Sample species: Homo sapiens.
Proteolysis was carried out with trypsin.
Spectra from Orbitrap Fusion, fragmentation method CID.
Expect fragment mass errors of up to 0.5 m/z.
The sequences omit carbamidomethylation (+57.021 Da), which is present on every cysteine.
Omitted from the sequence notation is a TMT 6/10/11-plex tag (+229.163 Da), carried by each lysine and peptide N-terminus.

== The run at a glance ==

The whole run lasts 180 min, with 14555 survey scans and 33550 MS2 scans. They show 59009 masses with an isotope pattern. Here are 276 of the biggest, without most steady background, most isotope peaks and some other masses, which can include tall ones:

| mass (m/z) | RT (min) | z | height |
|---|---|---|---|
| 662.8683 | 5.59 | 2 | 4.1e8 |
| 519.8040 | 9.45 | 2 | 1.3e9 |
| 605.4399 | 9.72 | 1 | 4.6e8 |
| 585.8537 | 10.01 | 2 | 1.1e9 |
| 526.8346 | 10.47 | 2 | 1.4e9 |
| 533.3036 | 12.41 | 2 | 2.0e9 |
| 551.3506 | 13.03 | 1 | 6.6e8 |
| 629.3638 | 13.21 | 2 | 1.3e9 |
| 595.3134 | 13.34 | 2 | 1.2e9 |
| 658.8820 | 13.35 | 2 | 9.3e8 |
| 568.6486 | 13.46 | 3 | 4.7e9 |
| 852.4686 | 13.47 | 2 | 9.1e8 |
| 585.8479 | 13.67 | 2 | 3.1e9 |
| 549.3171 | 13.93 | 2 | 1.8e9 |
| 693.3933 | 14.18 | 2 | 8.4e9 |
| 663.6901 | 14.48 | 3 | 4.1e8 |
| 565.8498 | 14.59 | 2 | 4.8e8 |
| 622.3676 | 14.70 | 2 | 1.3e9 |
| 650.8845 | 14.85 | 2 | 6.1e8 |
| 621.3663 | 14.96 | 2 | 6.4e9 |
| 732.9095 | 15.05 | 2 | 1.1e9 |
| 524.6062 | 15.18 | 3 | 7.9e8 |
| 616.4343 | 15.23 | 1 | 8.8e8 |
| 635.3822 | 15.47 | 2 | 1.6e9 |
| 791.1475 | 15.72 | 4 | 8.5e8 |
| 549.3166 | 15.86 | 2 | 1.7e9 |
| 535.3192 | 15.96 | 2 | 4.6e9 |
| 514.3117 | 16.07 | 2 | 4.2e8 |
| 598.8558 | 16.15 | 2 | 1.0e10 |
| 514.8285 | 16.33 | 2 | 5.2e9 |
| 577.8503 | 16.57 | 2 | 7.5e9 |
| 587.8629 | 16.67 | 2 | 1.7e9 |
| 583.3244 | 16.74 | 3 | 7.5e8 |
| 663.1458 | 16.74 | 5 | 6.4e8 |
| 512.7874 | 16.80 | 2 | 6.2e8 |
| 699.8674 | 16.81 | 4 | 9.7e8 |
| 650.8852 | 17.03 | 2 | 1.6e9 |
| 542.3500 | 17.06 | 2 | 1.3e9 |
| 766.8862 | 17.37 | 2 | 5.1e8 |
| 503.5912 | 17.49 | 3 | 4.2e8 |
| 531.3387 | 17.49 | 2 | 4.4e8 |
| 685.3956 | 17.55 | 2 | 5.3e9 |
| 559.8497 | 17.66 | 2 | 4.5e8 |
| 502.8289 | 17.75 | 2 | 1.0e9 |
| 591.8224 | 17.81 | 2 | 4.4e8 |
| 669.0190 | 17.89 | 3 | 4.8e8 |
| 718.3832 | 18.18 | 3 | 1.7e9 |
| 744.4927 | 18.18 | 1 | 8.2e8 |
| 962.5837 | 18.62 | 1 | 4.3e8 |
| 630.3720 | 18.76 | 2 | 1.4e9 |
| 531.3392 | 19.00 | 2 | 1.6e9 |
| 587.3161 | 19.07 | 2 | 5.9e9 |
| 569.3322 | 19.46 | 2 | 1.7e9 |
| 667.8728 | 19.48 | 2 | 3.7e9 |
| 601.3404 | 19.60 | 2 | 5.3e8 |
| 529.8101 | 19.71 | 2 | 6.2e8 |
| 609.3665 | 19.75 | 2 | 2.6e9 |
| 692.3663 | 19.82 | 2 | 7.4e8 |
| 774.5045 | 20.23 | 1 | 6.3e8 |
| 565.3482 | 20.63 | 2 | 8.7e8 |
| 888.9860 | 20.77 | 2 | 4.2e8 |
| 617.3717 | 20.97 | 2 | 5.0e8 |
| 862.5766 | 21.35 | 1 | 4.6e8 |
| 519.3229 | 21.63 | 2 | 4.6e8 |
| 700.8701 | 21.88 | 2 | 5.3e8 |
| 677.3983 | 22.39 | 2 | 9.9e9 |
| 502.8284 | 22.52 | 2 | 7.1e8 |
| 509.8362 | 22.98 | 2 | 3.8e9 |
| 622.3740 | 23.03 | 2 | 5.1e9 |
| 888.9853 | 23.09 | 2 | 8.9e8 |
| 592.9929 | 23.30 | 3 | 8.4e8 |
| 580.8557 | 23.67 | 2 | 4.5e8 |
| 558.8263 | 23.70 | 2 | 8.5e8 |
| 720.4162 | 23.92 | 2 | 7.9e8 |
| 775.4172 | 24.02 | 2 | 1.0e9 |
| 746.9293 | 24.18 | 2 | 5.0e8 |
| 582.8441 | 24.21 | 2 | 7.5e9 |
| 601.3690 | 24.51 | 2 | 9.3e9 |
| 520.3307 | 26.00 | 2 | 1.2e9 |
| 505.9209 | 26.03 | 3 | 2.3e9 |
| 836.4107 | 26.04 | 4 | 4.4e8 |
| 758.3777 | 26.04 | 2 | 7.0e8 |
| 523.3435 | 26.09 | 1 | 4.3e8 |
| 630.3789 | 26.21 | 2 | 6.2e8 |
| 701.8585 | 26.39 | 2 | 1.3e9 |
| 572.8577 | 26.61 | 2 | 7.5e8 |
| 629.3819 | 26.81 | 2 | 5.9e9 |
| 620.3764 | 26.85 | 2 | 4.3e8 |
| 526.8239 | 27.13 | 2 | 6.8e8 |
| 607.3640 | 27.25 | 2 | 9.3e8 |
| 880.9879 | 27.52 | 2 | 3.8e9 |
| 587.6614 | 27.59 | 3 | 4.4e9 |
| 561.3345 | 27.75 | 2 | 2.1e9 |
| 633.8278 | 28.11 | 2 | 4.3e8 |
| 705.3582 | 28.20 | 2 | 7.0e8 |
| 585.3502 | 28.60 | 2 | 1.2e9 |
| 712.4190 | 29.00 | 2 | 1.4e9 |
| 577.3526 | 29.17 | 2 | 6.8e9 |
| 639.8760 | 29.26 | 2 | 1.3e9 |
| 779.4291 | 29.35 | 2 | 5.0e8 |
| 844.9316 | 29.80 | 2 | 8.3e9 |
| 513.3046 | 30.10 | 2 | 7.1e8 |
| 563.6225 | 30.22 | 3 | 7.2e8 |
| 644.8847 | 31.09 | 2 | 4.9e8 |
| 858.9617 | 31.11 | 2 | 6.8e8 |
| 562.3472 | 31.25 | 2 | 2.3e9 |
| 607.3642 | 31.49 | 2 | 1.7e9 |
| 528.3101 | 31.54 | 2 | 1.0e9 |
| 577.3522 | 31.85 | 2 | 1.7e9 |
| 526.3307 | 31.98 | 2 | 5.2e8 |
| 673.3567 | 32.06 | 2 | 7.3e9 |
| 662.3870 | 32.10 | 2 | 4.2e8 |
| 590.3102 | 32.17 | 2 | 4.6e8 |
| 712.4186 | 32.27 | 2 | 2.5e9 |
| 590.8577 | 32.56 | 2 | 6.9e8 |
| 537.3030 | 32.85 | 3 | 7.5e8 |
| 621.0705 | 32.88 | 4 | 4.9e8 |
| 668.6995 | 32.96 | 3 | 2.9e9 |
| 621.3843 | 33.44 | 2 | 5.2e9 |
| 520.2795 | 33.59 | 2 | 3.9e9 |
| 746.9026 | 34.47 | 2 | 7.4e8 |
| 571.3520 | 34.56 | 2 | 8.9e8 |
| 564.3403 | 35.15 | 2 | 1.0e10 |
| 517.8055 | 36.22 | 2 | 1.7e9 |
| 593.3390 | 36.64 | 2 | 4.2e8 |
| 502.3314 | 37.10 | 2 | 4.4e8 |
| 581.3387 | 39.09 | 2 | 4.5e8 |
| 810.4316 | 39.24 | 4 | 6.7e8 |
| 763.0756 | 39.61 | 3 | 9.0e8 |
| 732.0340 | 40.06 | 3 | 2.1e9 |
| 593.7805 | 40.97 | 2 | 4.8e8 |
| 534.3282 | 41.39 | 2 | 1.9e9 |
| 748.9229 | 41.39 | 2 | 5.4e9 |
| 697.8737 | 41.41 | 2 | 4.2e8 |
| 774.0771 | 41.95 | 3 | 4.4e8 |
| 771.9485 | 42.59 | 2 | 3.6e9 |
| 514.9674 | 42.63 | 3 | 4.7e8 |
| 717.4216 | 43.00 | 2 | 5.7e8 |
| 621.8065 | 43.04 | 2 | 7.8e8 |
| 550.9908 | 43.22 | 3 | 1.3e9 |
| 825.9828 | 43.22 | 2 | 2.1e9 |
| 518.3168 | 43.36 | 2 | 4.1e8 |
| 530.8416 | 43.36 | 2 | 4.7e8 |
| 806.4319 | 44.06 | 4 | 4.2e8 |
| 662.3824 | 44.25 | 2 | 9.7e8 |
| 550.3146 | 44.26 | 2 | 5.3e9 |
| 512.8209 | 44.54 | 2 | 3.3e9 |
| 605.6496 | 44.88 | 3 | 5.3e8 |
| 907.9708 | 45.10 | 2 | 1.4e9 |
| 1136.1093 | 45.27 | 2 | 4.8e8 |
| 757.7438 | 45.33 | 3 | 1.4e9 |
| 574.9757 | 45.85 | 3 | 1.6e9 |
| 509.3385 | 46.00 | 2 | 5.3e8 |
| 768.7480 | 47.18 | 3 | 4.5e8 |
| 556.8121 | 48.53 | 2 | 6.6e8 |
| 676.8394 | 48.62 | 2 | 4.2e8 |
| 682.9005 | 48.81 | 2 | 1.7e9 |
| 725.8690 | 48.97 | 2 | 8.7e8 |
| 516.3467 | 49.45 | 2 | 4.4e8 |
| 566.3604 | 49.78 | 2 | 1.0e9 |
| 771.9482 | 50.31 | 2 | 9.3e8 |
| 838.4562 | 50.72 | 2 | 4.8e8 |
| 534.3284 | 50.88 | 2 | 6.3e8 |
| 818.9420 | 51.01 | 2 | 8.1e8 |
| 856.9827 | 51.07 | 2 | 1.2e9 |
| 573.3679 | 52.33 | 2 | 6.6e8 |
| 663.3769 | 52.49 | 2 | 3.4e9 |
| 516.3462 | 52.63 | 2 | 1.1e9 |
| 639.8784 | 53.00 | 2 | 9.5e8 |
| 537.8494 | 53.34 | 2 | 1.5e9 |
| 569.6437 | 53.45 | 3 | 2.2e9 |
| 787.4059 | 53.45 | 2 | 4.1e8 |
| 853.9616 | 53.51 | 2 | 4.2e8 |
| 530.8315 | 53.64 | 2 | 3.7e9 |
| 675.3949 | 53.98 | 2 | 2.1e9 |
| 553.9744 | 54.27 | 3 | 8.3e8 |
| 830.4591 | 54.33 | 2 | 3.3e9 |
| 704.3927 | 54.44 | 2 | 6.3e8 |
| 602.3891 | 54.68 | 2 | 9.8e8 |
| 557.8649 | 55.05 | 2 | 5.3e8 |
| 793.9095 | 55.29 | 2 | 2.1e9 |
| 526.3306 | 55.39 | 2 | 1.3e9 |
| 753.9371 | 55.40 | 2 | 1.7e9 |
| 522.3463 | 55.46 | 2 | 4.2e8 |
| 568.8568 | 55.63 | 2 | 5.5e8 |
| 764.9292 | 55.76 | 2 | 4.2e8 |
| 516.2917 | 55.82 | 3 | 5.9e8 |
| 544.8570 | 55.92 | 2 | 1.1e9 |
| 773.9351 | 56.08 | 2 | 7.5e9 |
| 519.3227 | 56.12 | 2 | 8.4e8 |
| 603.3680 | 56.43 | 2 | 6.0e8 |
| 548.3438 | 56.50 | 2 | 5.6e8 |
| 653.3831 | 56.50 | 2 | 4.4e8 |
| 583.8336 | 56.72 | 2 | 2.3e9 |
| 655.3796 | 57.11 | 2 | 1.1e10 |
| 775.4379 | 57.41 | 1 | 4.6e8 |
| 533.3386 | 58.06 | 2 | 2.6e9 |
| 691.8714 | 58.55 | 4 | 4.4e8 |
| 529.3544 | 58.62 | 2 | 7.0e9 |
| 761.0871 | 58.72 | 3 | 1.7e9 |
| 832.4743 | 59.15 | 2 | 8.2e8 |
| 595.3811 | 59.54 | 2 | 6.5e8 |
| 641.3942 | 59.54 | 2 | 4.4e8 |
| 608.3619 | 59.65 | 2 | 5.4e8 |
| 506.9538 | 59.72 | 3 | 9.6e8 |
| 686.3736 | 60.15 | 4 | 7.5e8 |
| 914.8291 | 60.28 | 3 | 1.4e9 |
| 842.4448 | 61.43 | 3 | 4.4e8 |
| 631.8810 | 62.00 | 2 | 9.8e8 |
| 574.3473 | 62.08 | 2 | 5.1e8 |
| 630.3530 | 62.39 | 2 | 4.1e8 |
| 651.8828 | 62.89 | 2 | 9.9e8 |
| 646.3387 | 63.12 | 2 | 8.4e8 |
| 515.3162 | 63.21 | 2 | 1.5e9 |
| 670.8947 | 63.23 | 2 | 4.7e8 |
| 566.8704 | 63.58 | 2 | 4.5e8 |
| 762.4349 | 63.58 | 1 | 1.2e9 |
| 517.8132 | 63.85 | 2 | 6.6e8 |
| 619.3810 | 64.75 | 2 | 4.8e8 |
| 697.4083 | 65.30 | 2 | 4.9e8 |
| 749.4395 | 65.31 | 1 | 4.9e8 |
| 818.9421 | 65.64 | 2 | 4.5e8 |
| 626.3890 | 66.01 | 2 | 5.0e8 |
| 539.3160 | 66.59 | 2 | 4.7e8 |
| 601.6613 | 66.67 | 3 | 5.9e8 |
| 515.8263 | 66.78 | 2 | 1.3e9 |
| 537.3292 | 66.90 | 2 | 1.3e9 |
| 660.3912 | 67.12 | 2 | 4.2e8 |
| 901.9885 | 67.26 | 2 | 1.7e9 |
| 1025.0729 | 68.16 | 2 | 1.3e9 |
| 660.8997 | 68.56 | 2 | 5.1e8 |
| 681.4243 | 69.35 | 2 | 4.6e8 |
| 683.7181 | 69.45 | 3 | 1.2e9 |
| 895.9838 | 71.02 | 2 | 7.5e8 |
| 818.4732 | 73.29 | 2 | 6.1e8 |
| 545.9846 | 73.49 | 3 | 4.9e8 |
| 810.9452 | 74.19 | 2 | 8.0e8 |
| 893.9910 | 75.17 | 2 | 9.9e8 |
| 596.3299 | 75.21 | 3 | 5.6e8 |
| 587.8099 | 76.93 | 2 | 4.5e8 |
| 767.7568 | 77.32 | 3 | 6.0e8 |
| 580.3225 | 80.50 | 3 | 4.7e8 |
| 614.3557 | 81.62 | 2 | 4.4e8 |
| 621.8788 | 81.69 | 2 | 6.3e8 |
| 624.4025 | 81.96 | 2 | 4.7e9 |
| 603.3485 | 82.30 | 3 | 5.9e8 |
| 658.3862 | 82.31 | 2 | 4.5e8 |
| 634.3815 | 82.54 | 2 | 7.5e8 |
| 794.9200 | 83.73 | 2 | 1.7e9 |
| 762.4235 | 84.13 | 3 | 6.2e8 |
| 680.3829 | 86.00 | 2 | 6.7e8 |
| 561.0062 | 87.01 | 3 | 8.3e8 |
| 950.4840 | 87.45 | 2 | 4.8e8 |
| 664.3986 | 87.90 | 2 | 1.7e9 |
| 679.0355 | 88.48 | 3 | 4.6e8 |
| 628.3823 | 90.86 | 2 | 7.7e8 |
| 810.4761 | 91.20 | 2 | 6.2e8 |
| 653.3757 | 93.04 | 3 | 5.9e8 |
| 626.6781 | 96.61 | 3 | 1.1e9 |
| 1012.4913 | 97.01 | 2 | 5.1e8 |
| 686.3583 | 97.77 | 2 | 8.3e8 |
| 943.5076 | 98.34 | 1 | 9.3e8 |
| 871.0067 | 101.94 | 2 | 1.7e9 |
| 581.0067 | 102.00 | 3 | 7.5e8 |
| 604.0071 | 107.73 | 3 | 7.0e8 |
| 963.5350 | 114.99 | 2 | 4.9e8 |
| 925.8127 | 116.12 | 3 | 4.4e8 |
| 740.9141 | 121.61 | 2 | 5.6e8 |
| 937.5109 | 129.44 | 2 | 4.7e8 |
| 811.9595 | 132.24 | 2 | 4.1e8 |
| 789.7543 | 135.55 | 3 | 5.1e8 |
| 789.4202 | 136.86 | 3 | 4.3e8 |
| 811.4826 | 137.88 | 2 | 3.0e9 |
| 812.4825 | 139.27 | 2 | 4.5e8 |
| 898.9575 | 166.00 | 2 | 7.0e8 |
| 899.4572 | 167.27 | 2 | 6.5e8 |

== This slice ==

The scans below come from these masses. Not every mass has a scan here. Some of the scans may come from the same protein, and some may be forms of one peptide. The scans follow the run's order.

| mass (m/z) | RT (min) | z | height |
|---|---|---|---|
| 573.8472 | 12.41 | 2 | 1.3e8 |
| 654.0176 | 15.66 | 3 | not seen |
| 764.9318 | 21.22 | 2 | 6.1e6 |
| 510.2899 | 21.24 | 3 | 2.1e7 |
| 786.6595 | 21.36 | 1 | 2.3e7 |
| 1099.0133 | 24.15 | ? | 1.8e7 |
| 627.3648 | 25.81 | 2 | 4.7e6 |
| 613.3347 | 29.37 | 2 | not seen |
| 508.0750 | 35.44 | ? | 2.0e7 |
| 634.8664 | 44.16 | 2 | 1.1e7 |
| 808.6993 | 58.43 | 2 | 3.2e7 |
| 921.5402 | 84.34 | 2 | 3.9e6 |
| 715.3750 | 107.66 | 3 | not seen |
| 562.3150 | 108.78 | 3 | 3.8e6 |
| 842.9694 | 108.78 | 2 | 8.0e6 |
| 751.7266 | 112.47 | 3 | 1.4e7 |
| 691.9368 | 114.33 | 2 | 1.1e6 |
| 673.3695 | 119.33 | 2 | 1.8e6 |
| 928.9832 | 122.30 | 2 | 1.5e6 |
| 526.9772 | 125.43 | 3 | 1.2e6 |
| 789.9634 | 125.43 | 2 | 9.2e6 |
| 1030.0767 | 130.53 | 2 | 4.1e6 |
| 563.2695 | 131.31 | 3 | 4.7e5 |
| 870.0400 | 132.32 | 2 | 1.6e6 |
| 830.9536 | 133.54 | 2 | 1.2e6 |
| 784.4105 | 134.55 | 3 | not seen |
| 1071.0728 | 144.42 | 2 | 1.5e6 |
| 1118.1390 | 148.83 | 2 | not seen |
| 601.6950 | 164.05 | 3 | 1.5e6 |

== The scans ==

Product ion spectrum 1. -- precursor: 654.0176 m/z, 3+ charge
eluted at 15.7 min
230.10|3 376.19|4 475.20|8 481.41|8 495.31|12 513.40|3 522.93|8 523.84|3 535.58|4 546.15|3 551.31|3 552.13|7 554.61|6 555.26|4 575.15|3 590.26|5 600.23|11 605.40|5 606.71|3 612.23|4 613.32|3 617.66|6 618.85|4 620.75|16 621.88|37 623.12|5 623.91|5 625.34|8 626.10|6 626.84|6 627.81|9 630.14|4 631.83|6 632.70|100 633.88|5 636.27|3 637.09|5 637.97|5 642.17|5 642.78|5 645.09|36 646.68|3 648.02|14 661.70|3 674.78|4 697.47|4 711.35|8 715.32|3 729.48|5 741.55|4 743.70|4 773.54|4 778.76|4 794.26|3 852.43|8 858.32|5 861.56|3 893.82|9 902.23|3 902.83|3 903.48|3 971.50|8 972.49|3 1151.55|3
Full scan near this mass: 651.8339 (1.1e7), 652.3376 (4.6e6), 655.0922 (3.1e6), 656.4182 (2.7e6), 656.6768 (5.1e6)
Peak labels: 648.02 = precursor-H2O^3 | 495.31 = b7^2 or b3-H2O | 893.82 = b14^2 | 711.35 = y6 | 625.34 = b9^2 | 475.20 = y4 | 852.43 = b6 | 858.32 = y7 | 612.23 = y5 | 697.47 = b5-H2O | 513.40 = b3
Sequence: ALVTTHHLM[+15.9949]VHGNER
Posterior probability: 0.99
Close rivals: nothing close

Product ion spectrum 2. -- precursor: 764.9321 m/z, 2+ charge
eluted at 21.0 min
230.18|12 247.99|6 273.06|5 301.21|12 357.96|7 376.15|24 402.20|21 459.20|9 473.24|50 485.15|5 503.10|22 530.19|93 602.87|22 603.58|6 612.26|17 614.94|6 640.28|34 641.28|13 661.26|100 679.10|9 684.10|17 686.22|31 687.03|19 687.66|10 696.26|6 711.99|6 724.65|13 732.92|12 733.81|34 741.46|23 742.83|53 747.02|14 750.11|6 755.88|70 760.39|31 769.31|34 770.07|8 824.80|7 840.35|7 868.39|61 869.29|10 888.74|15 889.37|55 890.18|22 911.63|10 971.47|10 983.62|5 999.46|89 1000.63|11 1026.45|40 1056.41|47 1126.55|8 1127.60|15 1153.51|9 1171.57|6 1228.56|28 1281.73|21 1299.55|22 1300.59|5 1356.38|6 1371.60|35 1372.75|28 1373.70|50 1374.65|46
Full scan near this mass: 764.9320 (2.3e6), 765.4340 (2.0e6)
Peak labels: 661.26 = y4 | 530.19 = y3 | 999.46 = b7 | 755.88 = precursor-H2O^2 | 868.39 = b6 | 889.37 = y6 | 473.24 = y2 | 1056.41 = b8 | 1026.45 = y7 | 640.28 = b4 | 769.31 = b5 | 760.39 = y5 | 1228.56 = y9 | 376.15 = y1 | 503.10 = b3 | 890.18 = y6 iso1 | 402.20 = b2 | 612.26 = a4 | 1127.60 = y8 | 641.28 = b4 iso1 | 301.21 = b1 | 1000.63 = b7 iso1 | 869.29 = b6 iso1 | 1153.51 = b9 | 840.35 = a6 | 614.94 = y9^2 | 273.06 = a1 | 485.15 = b3-H2O
Sequence: ATTHEVMGPK
Posterior probability: 0.99
Close rivals: nothing close

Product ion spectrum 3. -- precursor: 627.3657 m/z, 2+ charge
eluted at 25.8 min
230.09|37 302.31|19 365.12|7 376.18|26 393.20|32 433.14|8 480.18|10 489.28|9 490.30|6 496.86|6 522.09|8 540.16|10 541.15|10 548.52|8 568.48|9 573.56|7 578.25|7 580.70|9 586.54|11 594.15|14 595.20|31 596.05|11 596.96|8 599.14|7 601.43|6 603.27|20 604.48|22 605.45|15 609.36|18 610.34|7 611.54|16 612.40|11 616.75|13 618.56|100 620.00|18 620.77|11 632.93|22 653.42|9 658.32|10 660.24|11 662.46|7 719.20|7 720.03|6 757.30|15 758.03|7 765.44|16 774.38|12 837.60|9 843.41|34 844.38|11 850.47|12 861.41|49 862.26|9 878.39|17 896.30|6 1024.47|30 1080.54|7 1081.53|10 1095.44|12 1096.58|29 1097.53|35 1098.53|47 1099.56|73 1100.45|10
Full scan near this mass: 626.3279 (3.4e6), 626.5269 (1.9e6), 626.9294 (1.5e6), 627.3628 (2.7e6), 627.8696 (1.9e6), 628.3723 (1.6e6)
Peak labels: 618.56 = precursor-H2O^2 | 861.41 = y6 | 393.20 = b1 | 376.18 = y1 | 603.27 = y3 | 878.39 = b6 | 765.44 = b5 | 594.15 = b3 | 774.38 = y5 | 660.24 = y4 | 480.18 = b2 | 489.28 = y2 | 862.26 = y6 iso1 | 365.12 = a1
Sequence: YSNGNIK
Posterior probability: 0.99
Close rivals: nothing close

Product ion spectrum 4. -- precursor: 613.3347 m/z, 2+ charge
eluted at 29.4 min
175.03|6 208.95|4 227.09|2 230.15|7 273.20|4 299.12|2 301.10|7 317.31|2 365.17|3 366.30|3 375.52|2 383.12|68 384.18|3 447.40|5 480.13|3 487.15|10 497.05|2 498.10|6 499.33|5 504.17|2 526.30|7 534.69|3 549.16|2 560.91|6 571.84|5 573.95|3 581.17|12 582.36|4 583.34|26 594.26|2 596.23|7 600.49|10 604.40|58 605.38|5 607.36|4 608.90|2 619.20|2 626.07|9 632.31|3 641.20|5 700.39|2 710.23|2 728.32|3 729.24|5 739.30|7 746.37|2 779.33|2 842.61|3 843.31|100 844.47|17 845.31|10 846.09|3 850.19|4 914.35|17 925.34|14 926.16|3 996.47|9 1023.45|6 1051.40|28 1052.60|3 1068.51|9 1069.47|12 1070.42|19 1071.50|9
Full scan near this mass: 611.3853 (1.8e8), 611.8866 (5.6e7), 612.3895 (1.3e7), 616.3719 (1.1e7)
Peak labels: 843.31 = b5 | 383.12 = y3 | 604.40 = precursor-H2O^2 | 1051.40 = b7 | 914.35 = b6 | 844.47 = b5 iso1 | 925.34 = y7 | 487.15 = b2 | 626.07 = y5 | 301.10 = b1 | 739.30 = y6 | 498.10 = y4 | 175.03 = y1 | 1023.45 = a7 | 273.20 = a1 | 365.17 = y3-H2O | 728.32 = b4 | 480.13 = y4-H2O | 926.16 = y7 iso1 | 384.18 = y3 iso1 | 710.23 = b4-H2O
Sequence: AWLQDAHR
Posterior probability: 0.99
Close rivals: nothing close

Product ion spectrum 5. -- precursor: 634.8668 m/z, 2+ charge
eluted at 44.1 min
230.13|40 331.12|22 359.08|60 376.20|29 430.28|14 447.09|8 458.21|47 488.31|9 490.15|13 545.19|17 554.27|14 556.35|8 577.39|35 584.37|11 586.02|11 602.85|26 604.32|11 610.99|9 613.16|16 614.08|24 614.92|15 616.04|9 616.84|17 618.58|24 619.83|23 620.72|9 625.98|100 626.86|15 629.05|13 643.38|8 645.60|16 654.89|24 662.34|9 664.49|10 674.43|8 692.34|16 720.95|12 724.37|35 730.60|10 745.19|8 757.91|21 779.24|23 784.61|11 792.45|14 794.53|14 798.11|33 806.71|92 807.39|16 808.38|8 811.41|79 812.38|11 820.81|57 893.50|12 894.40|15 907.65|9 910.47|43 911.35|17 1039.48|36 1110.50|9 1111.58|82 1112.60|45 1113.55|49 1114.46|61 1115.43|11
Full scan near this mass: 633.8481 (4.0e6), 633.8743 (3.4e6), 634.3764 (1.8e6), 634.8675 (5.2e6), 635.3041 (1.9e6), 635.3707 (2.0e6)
Peak labels: 625.98 = precursor-H2O^2 | 811.41 = y5 | 359.08 = b1 | 458.21 = b2 | 910.47 = y6 | 724.37 = y4 | 577.39 = y3 | 376.20 = y1 | 779.24 = b5 | 331.12 = a1 | 911.35 = y6 iso1 | 545.19 = b3 | 692.34 = b4 | 430.28 = a2 | 490.15 = y2 | 893.50 = b6 | 812.38 = y5 iso1
Sequence: EVSFSNK
Posterior probability: 0.99
Close rivals: nothing close

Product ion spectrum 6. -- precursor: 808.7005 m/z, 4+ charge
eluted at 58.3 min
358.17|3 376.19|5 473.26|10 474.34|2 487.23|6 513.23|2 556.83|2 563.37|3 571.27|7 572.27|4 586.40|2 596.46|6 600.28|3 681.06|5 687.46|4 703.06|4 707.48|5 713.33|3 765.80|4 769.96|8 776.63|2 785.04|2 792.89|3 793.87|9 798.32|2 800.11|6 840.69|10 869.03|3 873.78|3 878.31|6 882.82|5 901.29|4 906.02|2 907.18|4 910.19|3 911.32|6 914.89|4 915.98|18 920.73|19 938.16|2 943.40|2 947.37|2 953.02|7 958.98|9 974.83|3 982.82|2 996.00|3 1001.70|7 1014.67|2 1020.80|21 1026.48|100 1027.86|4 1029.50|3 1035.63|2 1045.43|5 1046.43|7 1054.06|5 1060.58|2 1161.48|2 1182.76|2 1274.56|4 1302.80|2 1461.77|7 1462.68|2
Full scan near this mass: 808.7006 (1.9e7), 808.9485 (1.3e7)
Peak labels: -
Sequence: unidentified

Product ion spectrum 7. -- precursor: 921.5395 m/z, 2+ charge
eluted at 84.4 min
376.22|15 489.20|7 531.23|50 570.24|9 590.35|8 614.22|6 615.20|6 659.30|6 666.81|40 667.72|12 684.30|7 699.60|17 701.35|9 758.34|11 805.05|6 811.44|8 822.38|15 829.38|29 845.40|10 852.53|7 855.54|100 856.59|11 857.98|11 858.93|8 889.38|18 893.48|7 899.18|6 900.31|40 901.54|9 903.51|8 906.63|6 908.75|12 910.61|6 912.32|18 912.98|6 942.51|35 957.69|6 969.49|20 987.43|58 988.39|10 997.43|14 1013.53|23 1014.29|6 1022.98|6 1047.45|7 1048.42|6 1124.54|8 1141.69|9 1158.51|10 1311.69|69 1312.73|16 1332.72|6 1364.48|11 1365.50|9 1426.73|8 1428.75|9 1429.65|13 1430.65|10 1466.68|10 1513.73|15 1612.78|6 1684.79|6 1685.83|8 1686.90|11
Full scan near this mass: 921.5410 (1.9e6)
Peak labels: 855.54 = y6 | 1311.69 = y11 | 987.43 = b8 | 531.23 = b3 | 900.31 = b7 | 942.51 = y7 | 829.38 = b6 | 1013.53 = y8 | 969.49 = b8-H2O | 912.32 = precursor-H2O^2 | 1312.73 = y11 iso1 | 376.22 = y1 | 1513.73 = y13 | 856.59 = y6 iso1 | 758.34 = y5 | 988.39 = b8 iso1 | 1466.68 = b13 | 701.35 = b5 | 1141.69 = y9 | 570.24 = b4-H2O | 1426.73 = y12 | 590.35 = y3 | 811.44 = b6-H2O | 1124.54 = y9-NH3 | 489.20 = y2 | 684.30 = b5-NH3
Sequence: VSDGLQASPPATLK
Posterior probability: 0.99
Close rivals: nothing close

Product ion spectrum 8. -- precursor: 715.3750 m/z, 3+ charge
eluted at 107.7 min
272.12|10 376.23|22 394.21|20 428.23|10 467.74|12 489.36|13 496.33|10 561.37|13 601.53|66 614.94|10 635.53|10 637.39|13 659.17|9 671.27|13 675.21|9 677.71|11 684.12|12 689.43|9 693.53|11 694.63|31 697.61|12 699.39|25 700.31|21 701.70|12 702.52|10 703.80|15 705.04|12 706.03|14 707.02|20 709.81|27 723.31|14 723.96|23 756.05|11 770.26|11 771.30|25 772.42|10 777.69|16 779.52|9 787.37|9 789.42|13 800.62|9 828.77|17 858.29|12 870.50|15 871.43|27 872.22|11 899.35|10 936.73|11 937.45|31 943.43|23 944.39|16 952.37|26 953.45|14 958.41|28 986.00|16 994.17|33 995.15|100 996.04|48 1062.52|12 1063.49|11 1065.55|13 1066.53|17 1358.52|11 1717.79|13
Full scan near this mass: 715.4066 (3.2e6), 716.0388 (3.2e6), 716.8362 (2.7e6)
Peak labels: 937.45 = b14^2 | 952.37 = b7 | 394.21 = y6^2 | 986.00 = b15^2 | 953.45 = b7 iso1 | 789.42 = b6 | 1065.55 = b8 | 1062.52 = y8-NH3 | 858.29 = y14^2 | 272.12 = y2 | 899.35 = y7-NH3 | 428.23 = y3 | 614.94 = b9^2 | 787.37 = y6
Sequence: SLNSASYLYEVMERPR
Posterior probability: 0.99
Close rivals: nothing close

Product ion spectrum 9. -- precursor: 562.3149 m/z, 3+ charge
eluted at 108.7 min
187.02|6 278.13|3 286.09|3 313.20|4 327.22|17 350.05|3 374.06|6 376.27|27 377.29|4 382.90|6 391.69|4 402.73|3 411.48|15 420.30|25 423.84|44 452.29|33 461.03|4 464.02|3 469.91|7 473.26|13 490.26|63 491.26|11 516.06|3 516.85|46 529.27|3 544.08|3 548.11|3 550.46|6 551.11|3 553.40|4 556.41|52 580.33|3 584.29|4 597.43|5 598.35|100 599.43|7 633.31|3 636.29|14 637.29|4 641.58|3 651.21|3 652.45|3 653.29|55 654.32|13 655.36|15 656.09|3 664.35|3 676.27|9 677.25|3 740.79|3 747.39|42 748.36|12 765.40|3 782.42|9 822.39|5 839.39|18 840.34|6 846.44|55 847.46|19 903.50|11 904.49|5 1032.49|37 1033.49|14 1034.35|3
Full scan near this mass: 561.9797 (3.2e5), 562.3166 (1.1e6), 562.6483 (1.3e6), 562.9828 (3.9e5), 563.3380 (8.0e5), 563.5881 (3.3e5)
Peak labels: 598.35 = b9^2 | 490.26 = y2 | 846.44 = b6 | 653.29 = y3 | 556.41 = precursor-H2O^3 | 516.85 = b8^2 | 423.84 = b6^2 | 747.39 = b5 | 1032.49 = b8 | 452.29 = b7^2 | 376.27 = y1 | 420.30 = y5^2 | 847.46 = b6 iso1 | 839.39 = y5 | 327.22 = y3^2 | 655.36 = b10^2 | 636.29 = y9^2 or y3-NH3 | 1033.49 = b8 iso1 | 654.32 = y3 iso1 | 473.26 = y2-NH3 | 748.36 = b5 iso1 | 491.26 = y2 iso1 | 903.50 = b7 | 782.42 = y4 | 676.27 = b4 | 469.91 = y6^2 | 840.34 = y5 iso1 | 904.49 = b7 iso1 | 822.39 = y5-NH3 | 391.69 = y4^2 | 377.29 = y1 iso1 | 677.25 = b4 iso1 | 529.27 = b3 | 765.40 = y4-NH3
Sequence: ALDFAVGEYNK
Posterior probability: 0.99
Close rivals: nothing close

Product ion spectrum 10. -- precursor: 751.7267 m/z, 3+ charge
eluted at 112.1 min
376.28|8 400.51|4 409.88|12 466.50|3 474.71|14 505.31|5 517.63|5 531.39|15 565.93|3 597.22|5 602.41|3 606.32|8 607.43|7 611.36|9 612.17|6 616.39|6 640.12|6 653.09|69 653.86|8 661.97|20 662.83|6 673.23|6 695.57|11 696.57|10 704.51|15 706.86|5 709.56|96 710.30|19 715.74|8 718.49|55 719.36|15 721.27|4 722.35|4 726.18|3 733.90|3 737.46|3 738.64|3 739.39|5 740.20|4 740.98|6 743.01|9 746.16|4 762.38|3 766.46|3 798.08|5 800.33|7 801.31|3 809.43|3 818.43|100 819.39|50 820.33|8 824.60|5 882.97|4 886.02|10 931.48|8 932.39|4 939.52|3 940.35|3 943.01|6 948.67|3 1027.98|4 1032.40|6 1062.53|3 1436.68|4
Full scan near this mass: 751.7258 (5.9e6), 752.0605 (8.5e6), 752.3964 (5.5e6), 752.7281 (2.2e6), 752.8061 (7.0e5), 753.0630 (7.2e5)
Peak labels: -
Sequence: unidentified

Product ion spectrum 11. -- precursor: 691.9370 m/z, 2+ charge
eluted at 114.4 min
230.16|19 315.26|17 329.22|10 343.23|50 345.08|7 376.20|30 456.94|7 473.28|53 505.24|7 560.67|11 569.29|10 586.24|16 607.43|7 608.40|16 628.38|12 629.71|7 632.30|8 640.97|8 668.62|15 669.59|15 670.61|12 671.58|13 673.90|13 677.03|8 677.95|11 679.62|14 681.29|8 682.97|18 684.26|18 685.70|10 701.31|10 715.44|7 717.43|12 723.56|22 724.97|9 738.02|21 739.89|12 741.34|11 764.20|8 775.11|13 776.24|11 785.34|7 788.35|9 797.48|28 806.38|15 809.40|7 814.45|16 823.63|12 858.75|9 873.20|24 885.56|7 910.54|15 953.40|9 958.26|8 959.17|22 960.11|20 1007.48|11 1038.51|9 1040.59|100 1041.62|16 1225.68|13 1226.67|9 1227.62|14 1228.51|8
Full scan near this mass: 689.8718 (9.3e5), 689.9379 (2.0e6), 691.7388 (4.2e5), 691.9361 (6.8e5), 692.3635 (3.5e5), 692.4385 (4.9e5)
Peak labels: 1040.59 = y7 | 473.28 = y2 | 343.23 = b1 | 376.20 = y1 | 797.48 = b5 | 682.97 = precursor-H2O^2 | 315.26 = a1 | 814.45 = y5 | 1041.62 = y7 iso1 | 586.24 = y3 | 910.54 = b6 | 1007.48 = b7 | 569.29 = b3 | 715.44 = y4
Sequence: LPEVELPK
Posterior probability: 0.99
Close rivals: nothing close

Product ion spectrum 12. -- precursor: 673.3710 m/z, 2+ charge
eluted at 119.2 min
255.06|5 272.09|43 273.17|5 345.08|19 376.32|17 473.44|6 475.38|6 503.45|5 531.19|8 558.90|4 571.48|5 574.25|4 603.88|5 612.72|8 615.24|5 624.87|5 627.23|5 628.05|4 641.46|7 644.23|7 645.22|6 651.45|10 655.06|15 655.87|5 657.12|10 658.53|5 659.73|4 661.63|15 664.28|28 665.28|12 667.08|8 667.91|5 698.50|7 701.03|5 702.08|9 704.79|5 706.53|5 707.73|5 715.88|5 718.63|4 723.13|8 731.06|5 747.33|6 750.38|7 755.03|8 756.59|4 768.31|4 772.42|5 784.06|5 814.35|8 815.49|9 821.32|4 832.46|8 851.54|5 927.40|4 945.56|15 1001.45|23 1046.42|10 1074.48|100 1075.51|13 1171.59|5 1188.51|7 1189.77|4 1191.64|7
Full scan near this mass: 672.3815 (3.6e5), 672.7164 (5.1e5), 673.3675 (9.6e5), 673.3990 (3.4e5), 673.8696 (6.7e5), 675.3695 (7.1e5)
Peak labels: 1074.48 = b7 | 272.09 = y2 | 664.28 = precursor-H2O^2 | 1001.45 = y8 | 345.08 = b1 | 945.56 = b6 | 1075.51 = b7 iso1 | 1046.42 = a7 | 815.49 = y7 | 814.35 = b5-H2O | 832.46 = b5 | 531.19 = b2 | 644.23 = b3 | 255.06 = y2-NH3 | 1171.59 = b8 | 615.24 = y5 | 927.40 = b6-H2O
Sequence: DWLSTLEPR
Posterior probability: 0.99
Close rivals: nothing close

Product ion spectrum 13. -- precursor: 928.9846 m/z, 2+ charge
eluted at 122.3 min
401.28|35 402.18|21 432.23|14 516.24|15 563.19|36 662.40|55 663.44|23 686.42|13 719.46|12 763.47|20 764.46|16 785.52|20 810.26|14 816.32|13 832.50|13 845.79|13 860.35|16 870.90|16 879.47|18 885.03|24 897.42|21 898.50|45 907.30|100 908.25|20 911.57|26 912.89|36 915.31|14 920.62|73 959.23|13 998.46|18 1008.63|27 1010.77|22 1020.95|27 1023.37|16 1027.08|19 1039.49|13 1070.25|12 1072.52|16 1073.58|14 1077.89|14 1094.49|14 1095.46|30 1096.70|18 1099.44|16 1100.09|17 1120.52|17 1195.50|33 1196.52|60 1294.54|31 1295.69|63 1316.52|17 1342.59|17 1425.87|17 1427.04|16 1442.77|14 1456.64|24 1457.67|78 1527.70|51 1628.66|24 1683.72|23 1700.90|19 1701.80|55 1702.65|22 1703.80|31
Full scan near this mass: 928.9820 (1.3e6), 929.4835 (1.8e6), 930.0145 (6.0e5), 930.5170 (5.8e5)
Peak labels: 662.40 = b4 | 563.19 = b3 | 401.28 = y3 | 1195.50 = y10 | 1294.54 = y11 | 1456.64 = b11 | 663.44 = b4 iso1 | 763.47 = b5 | 1425.87 = y12 | 1427.04 = y12 iso1 | 860.35 = y7 | 516.24 = y4 | 1094.49 = y9 | 432.23 = b2 | 832.50 = b6-H2O
Sequence: TTMVTSFTNEDLLR
Posterior probability: 0.99
Close rivals: nothing close

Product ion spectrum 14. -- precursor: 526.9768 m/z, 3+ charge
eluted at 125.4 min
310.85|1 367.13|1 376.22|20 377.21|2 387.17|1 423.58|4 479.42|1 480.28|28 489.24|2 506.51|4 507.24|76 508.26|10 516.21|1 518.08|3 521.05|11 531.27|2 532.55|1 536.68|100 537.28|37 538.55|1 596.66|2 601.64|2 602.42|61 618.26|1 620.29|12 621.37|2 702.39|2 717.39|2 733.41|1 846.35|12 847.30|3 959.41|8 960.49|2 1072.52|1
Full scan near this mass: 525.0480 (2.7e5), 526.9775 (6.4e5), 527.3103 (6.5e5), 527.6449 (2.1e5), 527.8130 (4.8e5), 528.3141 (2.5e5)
Peak labels: 536.68 = b8^2 | 507.24 = y2 | 602.42 = b9^2 | 480.28 = b7^2 | 376.22 = y1 | 620.29 = y3 | 846.35 = b6 | 521.05 = precursor-H2O^3 | 508.26 = y2 iso1 | 959.41 = b7 | 423.58 = b6^2 | 847.30 = b6 iso1 | 960.49 = b7 iso1 | 621.37 = y3 iso1 | 377.21 = y1 iso1 | 531.27 = b3 | 618.26 = b4 | 1072.52 = b8
Sequence: DVSSVELLMK
Posterior probability: 0.99
Close rivals: nothing close

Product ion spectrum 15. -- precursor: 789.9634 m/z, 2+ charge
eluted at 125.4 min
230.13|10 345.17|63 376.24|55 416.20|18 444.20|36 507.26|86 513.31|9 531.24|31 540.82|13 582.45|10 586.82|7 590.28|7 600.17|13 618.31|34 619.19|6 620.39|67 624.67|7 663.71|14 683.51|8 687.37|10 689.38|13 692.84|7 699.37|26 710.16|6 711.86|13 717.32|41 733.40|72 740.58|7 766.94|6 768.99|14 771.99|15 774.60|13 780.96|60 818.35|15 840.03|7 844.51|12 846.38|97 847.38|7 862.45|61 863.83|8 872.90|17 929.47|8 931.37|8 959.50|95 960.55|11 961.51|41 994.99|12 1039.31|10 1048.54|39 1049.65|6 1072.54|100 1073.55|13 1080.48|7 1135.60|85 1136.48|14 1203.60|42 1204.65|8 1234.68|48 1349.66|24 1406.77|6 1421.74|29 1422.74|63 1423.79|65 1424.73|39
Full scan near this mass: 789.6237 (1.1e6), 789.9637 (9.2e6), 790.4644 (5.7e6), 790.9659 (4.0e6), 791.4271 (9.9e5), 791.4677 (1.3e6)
Same neutral mass as scan 14, at another charge and at about the same time. Recurring here: scan 14's b3, b4, b6, b7, b8, y1, y2 and y3.
Peak labels: 1072.54 = b8 | 846.38 = b6 | 959.50 = b7 | 507.26 = y2 | 1135.60 = y8 | 733.40 = y4 | 620.39 = y3 | 345.17 = b1 | 862.45 = y5 | 780.96 = precursor-H2O^2 | 376.24 = y1 | 1234.68 = y9 | 1203.60 = b9 | 717.32 = b5 | 961.51 = y6 | 1048.54 = y7 | 444.20 = b2 | 618.31 = b4 | 531.24 = b3 | 699.37 = b5-H2O | 416.20 = a2 | 818.35 = a6 | 1136.48 = y8 iso1 | 689.38 = a5 | 600.17 = b4-H2O | 1073.55 = b8 iso1 | 844.51 = y5-H2O | 960.55 = b7 iso1 | 513.31 = b3-H2O | 1204.65 = b9 iso1 | 847.38 = b6 iso1 | 590.28 = a4 | 1049.65 = y7 iso1 | 619.19 = b4 iso1
Sequence: DVSSVELLMK
Posterior probability: 0.99
Close rivals: nothing close

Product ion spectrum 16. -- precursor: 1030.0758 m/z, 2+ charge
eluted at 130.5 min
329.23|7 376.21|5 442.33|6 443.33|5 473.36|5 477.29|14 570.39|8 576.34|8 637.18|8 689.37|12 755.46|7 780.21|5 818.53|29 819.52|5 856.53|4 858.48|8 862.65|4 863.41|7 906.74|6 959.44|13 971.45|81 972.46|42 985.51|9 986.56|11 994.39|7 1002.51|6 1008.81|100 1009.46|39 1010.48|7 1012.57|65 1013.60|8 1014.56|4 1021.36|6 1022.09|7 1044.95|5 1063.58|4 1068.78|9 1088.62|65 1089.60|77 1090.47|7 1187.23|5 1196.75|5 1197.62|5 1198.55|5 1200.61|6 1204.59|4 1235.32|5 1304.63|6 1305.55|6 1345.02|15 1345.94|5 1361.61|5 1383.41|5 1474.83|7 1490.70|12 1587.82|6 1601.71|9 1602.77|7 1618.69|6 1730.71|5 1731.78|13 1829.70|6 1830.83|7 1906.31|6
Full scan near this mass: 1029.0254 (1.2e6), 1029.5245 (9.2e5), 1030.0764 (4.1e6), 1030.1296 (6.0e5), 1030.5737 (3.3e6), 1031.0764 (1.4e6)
Peak labels: 971.45 = b7 | 1088.62 = y9 | 972.46 = b7 iso1 | 1068.78 = b8 | 570.39 = b3 | 755.46 = b5 | 329.23 = b1 | 1304.63 = y11 | 442.33 = b2 | 1305.55 = y11 iso1 | 473.36 = y4 | 856.53 = b6 | 862.65 = y7
Sequence: VIQGQTDPEYLLLGQR
Posterior probability: 0.99
Close rivals: nothing close

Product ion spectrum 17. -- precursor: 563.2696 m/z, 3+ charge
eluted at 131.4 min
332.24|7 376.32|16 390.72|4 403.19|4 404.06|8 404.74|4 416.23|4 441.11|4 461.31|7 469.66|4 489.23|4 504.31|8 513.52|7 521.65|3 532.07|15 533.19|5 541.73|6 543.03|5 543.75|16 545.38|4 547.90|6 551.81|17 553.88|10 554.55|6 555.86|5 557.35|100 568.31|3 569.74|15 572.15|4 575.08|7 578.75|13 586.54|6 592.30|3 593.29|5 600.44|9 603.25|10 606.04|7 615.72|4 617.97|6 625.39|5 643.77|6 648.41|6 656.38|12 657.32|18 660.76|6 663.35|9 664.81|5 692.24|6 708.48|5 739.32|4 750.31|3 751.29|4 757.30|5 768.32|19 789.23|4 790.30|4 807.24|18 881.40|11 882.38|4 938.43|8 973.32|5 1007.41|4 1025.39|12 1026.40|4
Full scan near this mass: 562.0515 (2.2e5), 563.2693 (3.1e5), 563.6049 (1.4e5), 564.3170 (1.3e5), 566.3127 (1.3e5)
Peak labels: 557.35 = precursor-H2O^3 | 768.32 = b4 | 807.24 = y7 | 569.74 = b8-H2O^2 | 532.07 = y4 | 578.75 = b8^2 | 1025.39 = b7 | 656.38 = y11^2 | 881.40 = b5 | 603.25 = b3-H2O | 663.35 = y5 | 938.43 = b6 | 593.29 = a3 | 533.19 = y4 iso1 | 1026.40 = b7 iso1 | 403.19 = y3 | 882.38 = b5 iso1
Sequence: FEDFLGSMENNR
Posterior probability: 0.99
Close rivals: nothing close

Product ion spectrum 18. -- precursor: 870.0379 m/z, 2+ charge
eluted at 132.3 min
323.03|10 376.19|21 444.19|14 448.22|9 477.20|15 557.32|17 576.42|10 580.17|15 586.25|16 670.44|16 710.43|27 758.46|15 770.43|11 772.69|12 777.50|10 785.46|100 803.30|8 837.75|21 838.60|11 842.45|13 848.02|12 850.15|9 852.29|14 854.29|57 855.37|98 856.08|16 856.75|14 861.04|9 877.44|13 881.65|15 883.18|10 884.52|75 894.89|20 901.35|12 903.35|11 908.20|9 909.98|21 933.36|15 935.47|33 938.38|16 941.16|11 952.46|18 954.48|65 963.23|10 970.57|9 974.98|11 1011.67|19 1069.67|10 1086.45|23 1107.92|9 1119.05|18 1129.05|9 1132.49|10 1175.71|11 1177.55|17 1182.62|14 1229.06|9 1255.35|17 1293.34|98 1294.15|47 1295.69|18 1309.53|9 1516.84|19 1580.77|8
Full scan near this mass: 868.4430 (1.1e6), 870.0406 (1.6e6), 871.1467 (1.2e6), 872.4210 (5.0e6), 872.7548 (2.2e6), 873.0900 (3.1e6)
Peak labels: 785.46 = b5 | 855.37 = y6 | 884.52 = b6 | 954.48 = y7 | 376.19 = y1 | 1295.69 = y10 | 557.32 = b3 | 670.44 = b4 | 758.46 = y5 | 1182.62 = y9 | 444.19 = b2 | 1069.67 = y8 | 861.04 = precursor-H2O^2
Sequence: TLILDVPPGVEK
Posterior probability: 0.99
Close rivals: nothing close

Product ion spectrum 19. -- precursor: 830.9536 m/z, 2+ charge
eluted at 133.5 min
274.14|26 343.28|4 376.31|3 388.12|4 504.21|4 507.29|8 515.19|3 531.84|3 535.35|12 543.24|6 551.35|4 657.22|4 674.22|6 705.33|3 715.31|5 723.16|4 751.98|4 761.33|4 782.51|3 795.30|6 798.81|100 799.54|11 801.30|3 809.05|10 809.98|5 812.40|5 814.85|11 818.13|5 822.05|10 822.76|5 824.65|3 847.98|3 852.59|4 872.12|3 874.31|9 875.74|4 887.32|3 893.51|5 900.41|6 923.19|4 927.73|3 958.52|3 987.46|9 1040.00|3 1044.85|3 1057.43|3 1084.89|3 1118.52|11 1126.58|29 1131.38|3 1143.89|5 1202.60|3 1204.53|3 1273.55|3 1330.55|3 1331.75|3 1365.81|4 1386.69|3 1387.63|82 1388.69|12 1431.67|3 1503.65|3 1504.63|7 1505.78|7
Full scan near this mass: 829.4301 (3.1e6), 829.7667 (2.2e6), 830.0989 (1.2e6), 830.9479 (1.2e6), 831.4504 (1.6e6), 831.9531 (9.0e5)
Peak labels: 1387.63 = b11 | 1126.58 = y10 | 274.14 = y2 | 1388.69 = b11 iso1 | 535.35 = b3 | 1118.52 = b8 | 822.05 = precursor-H2O^2 | 987.46 = b7 | 874.31 = b6 | 507.29 = a3 | 900.41 = y8 | 543.24 = y5 | 674.22 = y6 | 761.33 = b5 | 388.12 = b2 | 515.19 = y9^2 | 1330.55 = y12 | 1273.55 = y11
Sequence: TGFPEIIMPGDVR
Posterior probability: 0.99
Close rivals: nothing close

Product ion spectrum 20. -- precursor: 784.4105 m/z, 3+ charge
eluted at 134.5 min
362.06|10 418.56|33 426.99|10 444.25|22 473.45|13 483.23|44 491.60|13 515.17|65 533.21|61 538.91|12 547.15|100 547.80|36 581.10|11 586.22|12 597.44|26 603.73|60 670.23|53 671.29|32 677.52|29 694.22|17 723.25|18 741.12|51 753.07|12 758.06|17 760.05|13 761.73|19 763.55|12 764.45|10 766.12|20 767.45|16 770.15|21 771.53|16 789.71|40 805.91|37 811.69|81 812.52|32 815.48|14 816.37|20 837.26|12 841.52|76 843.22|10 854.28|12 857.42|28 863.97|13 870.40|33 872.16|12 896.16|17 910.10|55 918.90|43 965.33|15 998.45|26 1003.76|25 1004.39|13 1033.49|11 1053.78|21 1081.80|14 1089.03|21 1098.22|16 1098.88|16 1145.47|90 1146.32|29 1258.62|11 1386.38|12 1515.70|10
Peak labels: 547.15 = b8^2 | 1145.47 = y10 | 841.52 = b13^2 | 515.17 = b3 or y5-H2O | 533.21 = y5 | 603.73 = b9^2 | 910.10 = b14^2 | 670.23 = y6 | 741.12 = b11^2 or y7 | 483.23 = b7^2 | 918.90 = y16^2 | 805.91 = b12^2 | 418.56 = b6^2 | 870.40 = y8 | 677.52 = b10^2 | 1146.32 = y10 iso1 | 998.45 = y9 | 1089.03 = b18^2 | 1053.78 = b17^2 | 723.25 = b5 or y7-H2O | 694.22 = y12^2 | 965.33 = b7 | 1004.39 = b16^2 | 586.22 = b4 | 1033.49 = y18^2 | 1258.62 = y11 | 1515.70 = y13
Sequence: GLDAHLEQIFQEAHGMVAR
Posterior probability: 0.99
Close rivals: nothing close

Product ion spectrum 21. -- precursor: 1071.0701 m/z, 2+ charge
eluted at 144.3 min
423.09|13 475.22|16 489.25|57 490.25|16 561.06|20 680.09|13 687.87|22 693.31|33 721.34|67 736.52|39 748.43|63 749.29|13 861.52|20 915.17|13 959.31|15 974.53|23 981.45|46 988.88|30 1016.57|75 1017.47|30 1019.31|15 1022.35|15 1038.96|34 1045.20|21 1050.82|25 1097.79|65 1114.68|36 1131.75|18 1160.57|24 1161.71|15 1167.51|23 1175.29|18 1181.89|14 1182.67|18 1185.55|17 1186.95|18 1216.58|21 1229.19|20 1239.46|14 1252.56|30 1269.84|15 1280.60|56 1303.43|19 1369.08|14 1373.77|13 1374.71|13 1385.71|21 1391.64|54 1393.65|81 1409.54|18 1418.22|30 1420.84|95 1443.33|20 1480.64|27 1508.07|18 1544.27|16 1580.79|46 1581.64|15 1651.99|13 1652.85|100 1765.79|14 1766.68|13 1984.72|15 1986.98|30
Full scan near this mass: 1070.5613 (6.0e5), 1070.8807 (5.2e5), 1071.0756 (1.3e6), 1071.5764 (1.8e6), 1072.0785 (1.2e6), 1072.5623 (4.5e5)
Peak labels: 1652.85 = b13 | 1420.84 = y11 | 1393.65 = b10 | 721.34 = b4 | 748.43 = y5 | 489.25 = y2 | 1280.60 = b9 | 1580.79 = y12 | 981.45 = b6 | 693.31 = a4 | 1480.64 = b11 | 1160.57 = y9 | 974.53 = y7 | 1167.51 = b8 | 861.52 = y6 | 490.25 = b2 | 1581.64 = y12 iso1 | 1161.71 = y9 iso1 | 1765.79 = b14 | 1766.68 = b14 iso1 | 1651.99 = y13 | 749.29 = y5 iso1
Sequence: EMACPYSVLISGDIK
Posterior probability: 0.99
Close rivals: nothing close

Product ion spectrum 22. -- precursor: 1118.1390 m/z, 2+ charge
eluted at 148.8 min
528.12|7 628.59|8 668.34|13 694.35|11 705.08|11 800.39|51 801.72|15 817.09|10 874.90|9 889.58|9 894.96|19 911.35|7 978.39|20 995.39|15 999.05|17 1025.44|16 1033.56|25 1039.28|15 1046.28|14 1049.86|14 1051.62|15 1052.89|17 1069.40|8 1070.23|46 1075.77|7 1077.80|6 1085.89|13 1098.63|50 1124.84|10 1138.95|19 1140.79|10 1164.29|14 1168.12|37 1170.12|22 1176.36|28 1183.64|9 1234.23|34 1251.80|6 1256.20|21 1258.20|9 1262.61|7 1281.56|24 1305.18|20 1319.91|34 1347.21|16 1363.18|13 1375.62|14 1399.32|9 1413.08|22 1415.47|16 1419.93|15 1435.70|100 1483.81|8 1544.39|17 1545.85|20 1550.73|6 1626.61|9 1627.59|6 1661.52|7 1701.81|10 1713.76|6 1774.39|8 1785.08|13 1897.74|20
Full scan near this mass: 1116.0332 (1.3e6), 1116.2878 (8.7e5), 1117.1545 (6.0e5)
Peak labels: 1435.70 = y12 | 800.39 = b5 | 1025.44 = y8 | 668.34 = b4-NH3 | 889.58 = y15^2 | 1069.40 = a8 | 911.35 = y6 | 1251.80 = y10 | 1550.73 = y13
Sequence: DLVQDPSLLGGTISAYK
Posterior probability: 0.50
Close rivals: another sequence or form 0.50

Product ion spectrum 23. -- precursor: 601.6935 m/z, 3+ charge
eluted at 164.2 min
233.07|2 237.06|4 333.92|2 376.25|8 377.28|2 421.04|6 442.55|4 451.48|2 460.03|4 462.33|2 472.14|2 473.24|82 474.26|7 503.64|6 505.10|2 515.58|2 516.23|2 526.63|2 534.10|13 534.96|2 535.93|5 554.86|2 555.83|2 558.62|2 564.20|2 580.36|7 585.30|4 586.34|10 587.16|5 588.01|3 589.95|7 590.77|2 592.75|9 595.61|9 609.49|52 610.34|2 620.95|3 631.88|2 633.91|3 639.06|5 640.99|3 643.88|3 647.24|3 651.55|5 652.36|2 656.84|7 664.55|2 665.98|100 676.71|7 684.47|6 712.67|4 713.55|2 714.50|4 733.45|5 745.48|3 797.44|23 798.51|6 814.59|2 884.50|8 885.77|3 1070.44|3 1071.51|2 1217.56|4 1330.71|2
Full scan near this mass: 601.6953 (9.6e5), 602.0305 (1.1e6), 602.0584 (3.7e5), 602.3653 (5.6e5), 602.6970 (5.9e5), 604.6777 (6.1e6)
Peak labels: 665.98 = b10^2 | 473.24 = y2 | 609.49 = b9^2 | 797.44 = b5 | 586.34 = y3 | 595.61 = precursor-H2O^3 | 376.25 = y1 | 884.50 = b6 | 474.26 = y2 iso1 | 656.84 = b10-H2O^2 | 684.47 = b4 | 503.64 = y7^2 | 798.51 = b5 iso1 | 733.45 = y4 | 535.93 = b8^2 | 587.16 = y3 iso1 | 714.50 = b11^2 | 1217.56 = b9 | 585.30 = b3 | 1070.44 = b8 | 462.33 = b7-H2O^2 | 1330.71 = b10 | 377.28 = y1 iso1
Sequence: LLEVLSGEM[+15.9949]LPK
Posterior probability: 0.99
Close rivals: nothing close

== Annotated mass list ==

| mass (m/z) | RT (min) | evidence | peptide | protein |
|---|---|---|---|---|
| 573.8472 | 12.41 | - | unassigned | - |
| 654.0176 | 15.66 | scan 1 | ALVTTHHLM[+15.9949]VHGNER | SNAP91 |
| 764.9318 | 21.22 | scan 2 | ATTHEVMGPK | SNAP91 |
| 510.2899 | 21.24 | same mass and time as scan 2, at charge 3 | ATTHEVMGPK | SNAP91 |
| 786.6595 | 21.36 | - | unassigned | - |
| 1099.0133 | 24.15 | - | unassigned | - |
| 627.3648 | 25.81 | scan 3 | YSNGNIK | NR3C1 |
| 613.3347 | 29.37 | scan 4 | AWLQDAHR | SPTB |
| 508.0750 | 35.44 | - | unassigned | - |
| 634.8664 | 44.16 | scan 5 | EVSFSNK | VPS51 |
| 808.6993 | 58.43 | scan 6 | unassigned | - |
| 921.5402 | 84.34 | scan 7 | VSDGLQASPPATLK | CSPG4 |
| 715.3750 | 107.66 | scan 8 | SLNSASYLYEVMERPR | CSPG4 |
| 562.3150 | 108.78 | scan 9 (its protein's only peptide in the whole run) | ALDFAVGEYNK | CST3 (rests on one peptide) |
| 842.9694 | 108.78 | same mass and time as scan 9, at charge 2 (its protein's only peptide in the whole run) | ALDFAVGEYNK | CST3 (rests on one peptide) |
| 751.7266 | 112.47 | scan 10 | unassigned | - |
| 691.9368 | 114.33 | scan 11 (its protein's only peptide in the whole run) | LPEVELPK | PRX (rests on one peptide) |
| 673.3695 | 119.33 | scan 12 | DWLSTLEPR | VPS51 |
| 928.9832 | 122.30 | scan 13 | TTMVTSFTNEDLLR | CSPG4 |
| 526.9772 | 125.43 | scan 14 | DVSSVELLMK | SPTB |
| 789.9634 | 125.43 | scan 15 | DVSSVELLMK | SPTB |
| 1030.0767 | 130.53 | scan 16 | VIQGQTDPEYLLLGQR | SPTB |
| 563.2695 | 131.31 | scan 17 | FEDFLGSMENNR | SPTB |
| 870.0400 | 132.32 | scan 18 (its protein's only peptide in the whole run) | TLILDVPPGVEK | PTPRC (rests on one peptide) |
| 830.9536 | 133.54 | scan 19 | TGFPEIIMPGDVR | DOCK1 |
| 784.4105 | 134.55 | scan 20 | GLDAHLEQIFQEAHGMVAR | SPTB |
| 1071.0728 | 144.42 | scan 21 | EMACPYSVLISGDIK | FAM98B |
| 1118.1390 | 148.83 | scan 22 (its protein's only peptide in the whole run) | DLVQDPSLLGGTISAYK (only a guess) | GPHN, if the peptide is right (rests on one peptide) |
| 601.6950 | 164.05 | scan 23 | LLEVLSGEM[+15.9949]LPK | SPTB |

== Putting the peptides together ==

- Scans 1 and 2: 2 peptides of Clathrin coat assembly protein AP180 (SNAP91, O60641). These scans cover residues 29-38 and 78-92 of its 907 residues.
- Scans 4, 14, 15, 16, 17, 20 and 23: 6 peptides of Spectrin beta chain, erythrocytic (SPTB, P11277). These scans cover residues 91-102, 688-706, 757-764, 1127-1142, 1210-1221 and 1934-1943 of its 2137 residues.
- Scans 5 and 12: 2 peptides of Vacuolar protein sorting-associated protein 51 homolog (VPS51, Q9UID3). These scans cover residues 471-477 and 599-607 of its 782 residues.
- Scans 7, 8 and 13: 3 peptides of Chondroitin sulfate proteoglycan 4 (CSPG4, Q6UVK1). These scans cover residues 642-655, 926-941 and 954-967 of its 2322 residues.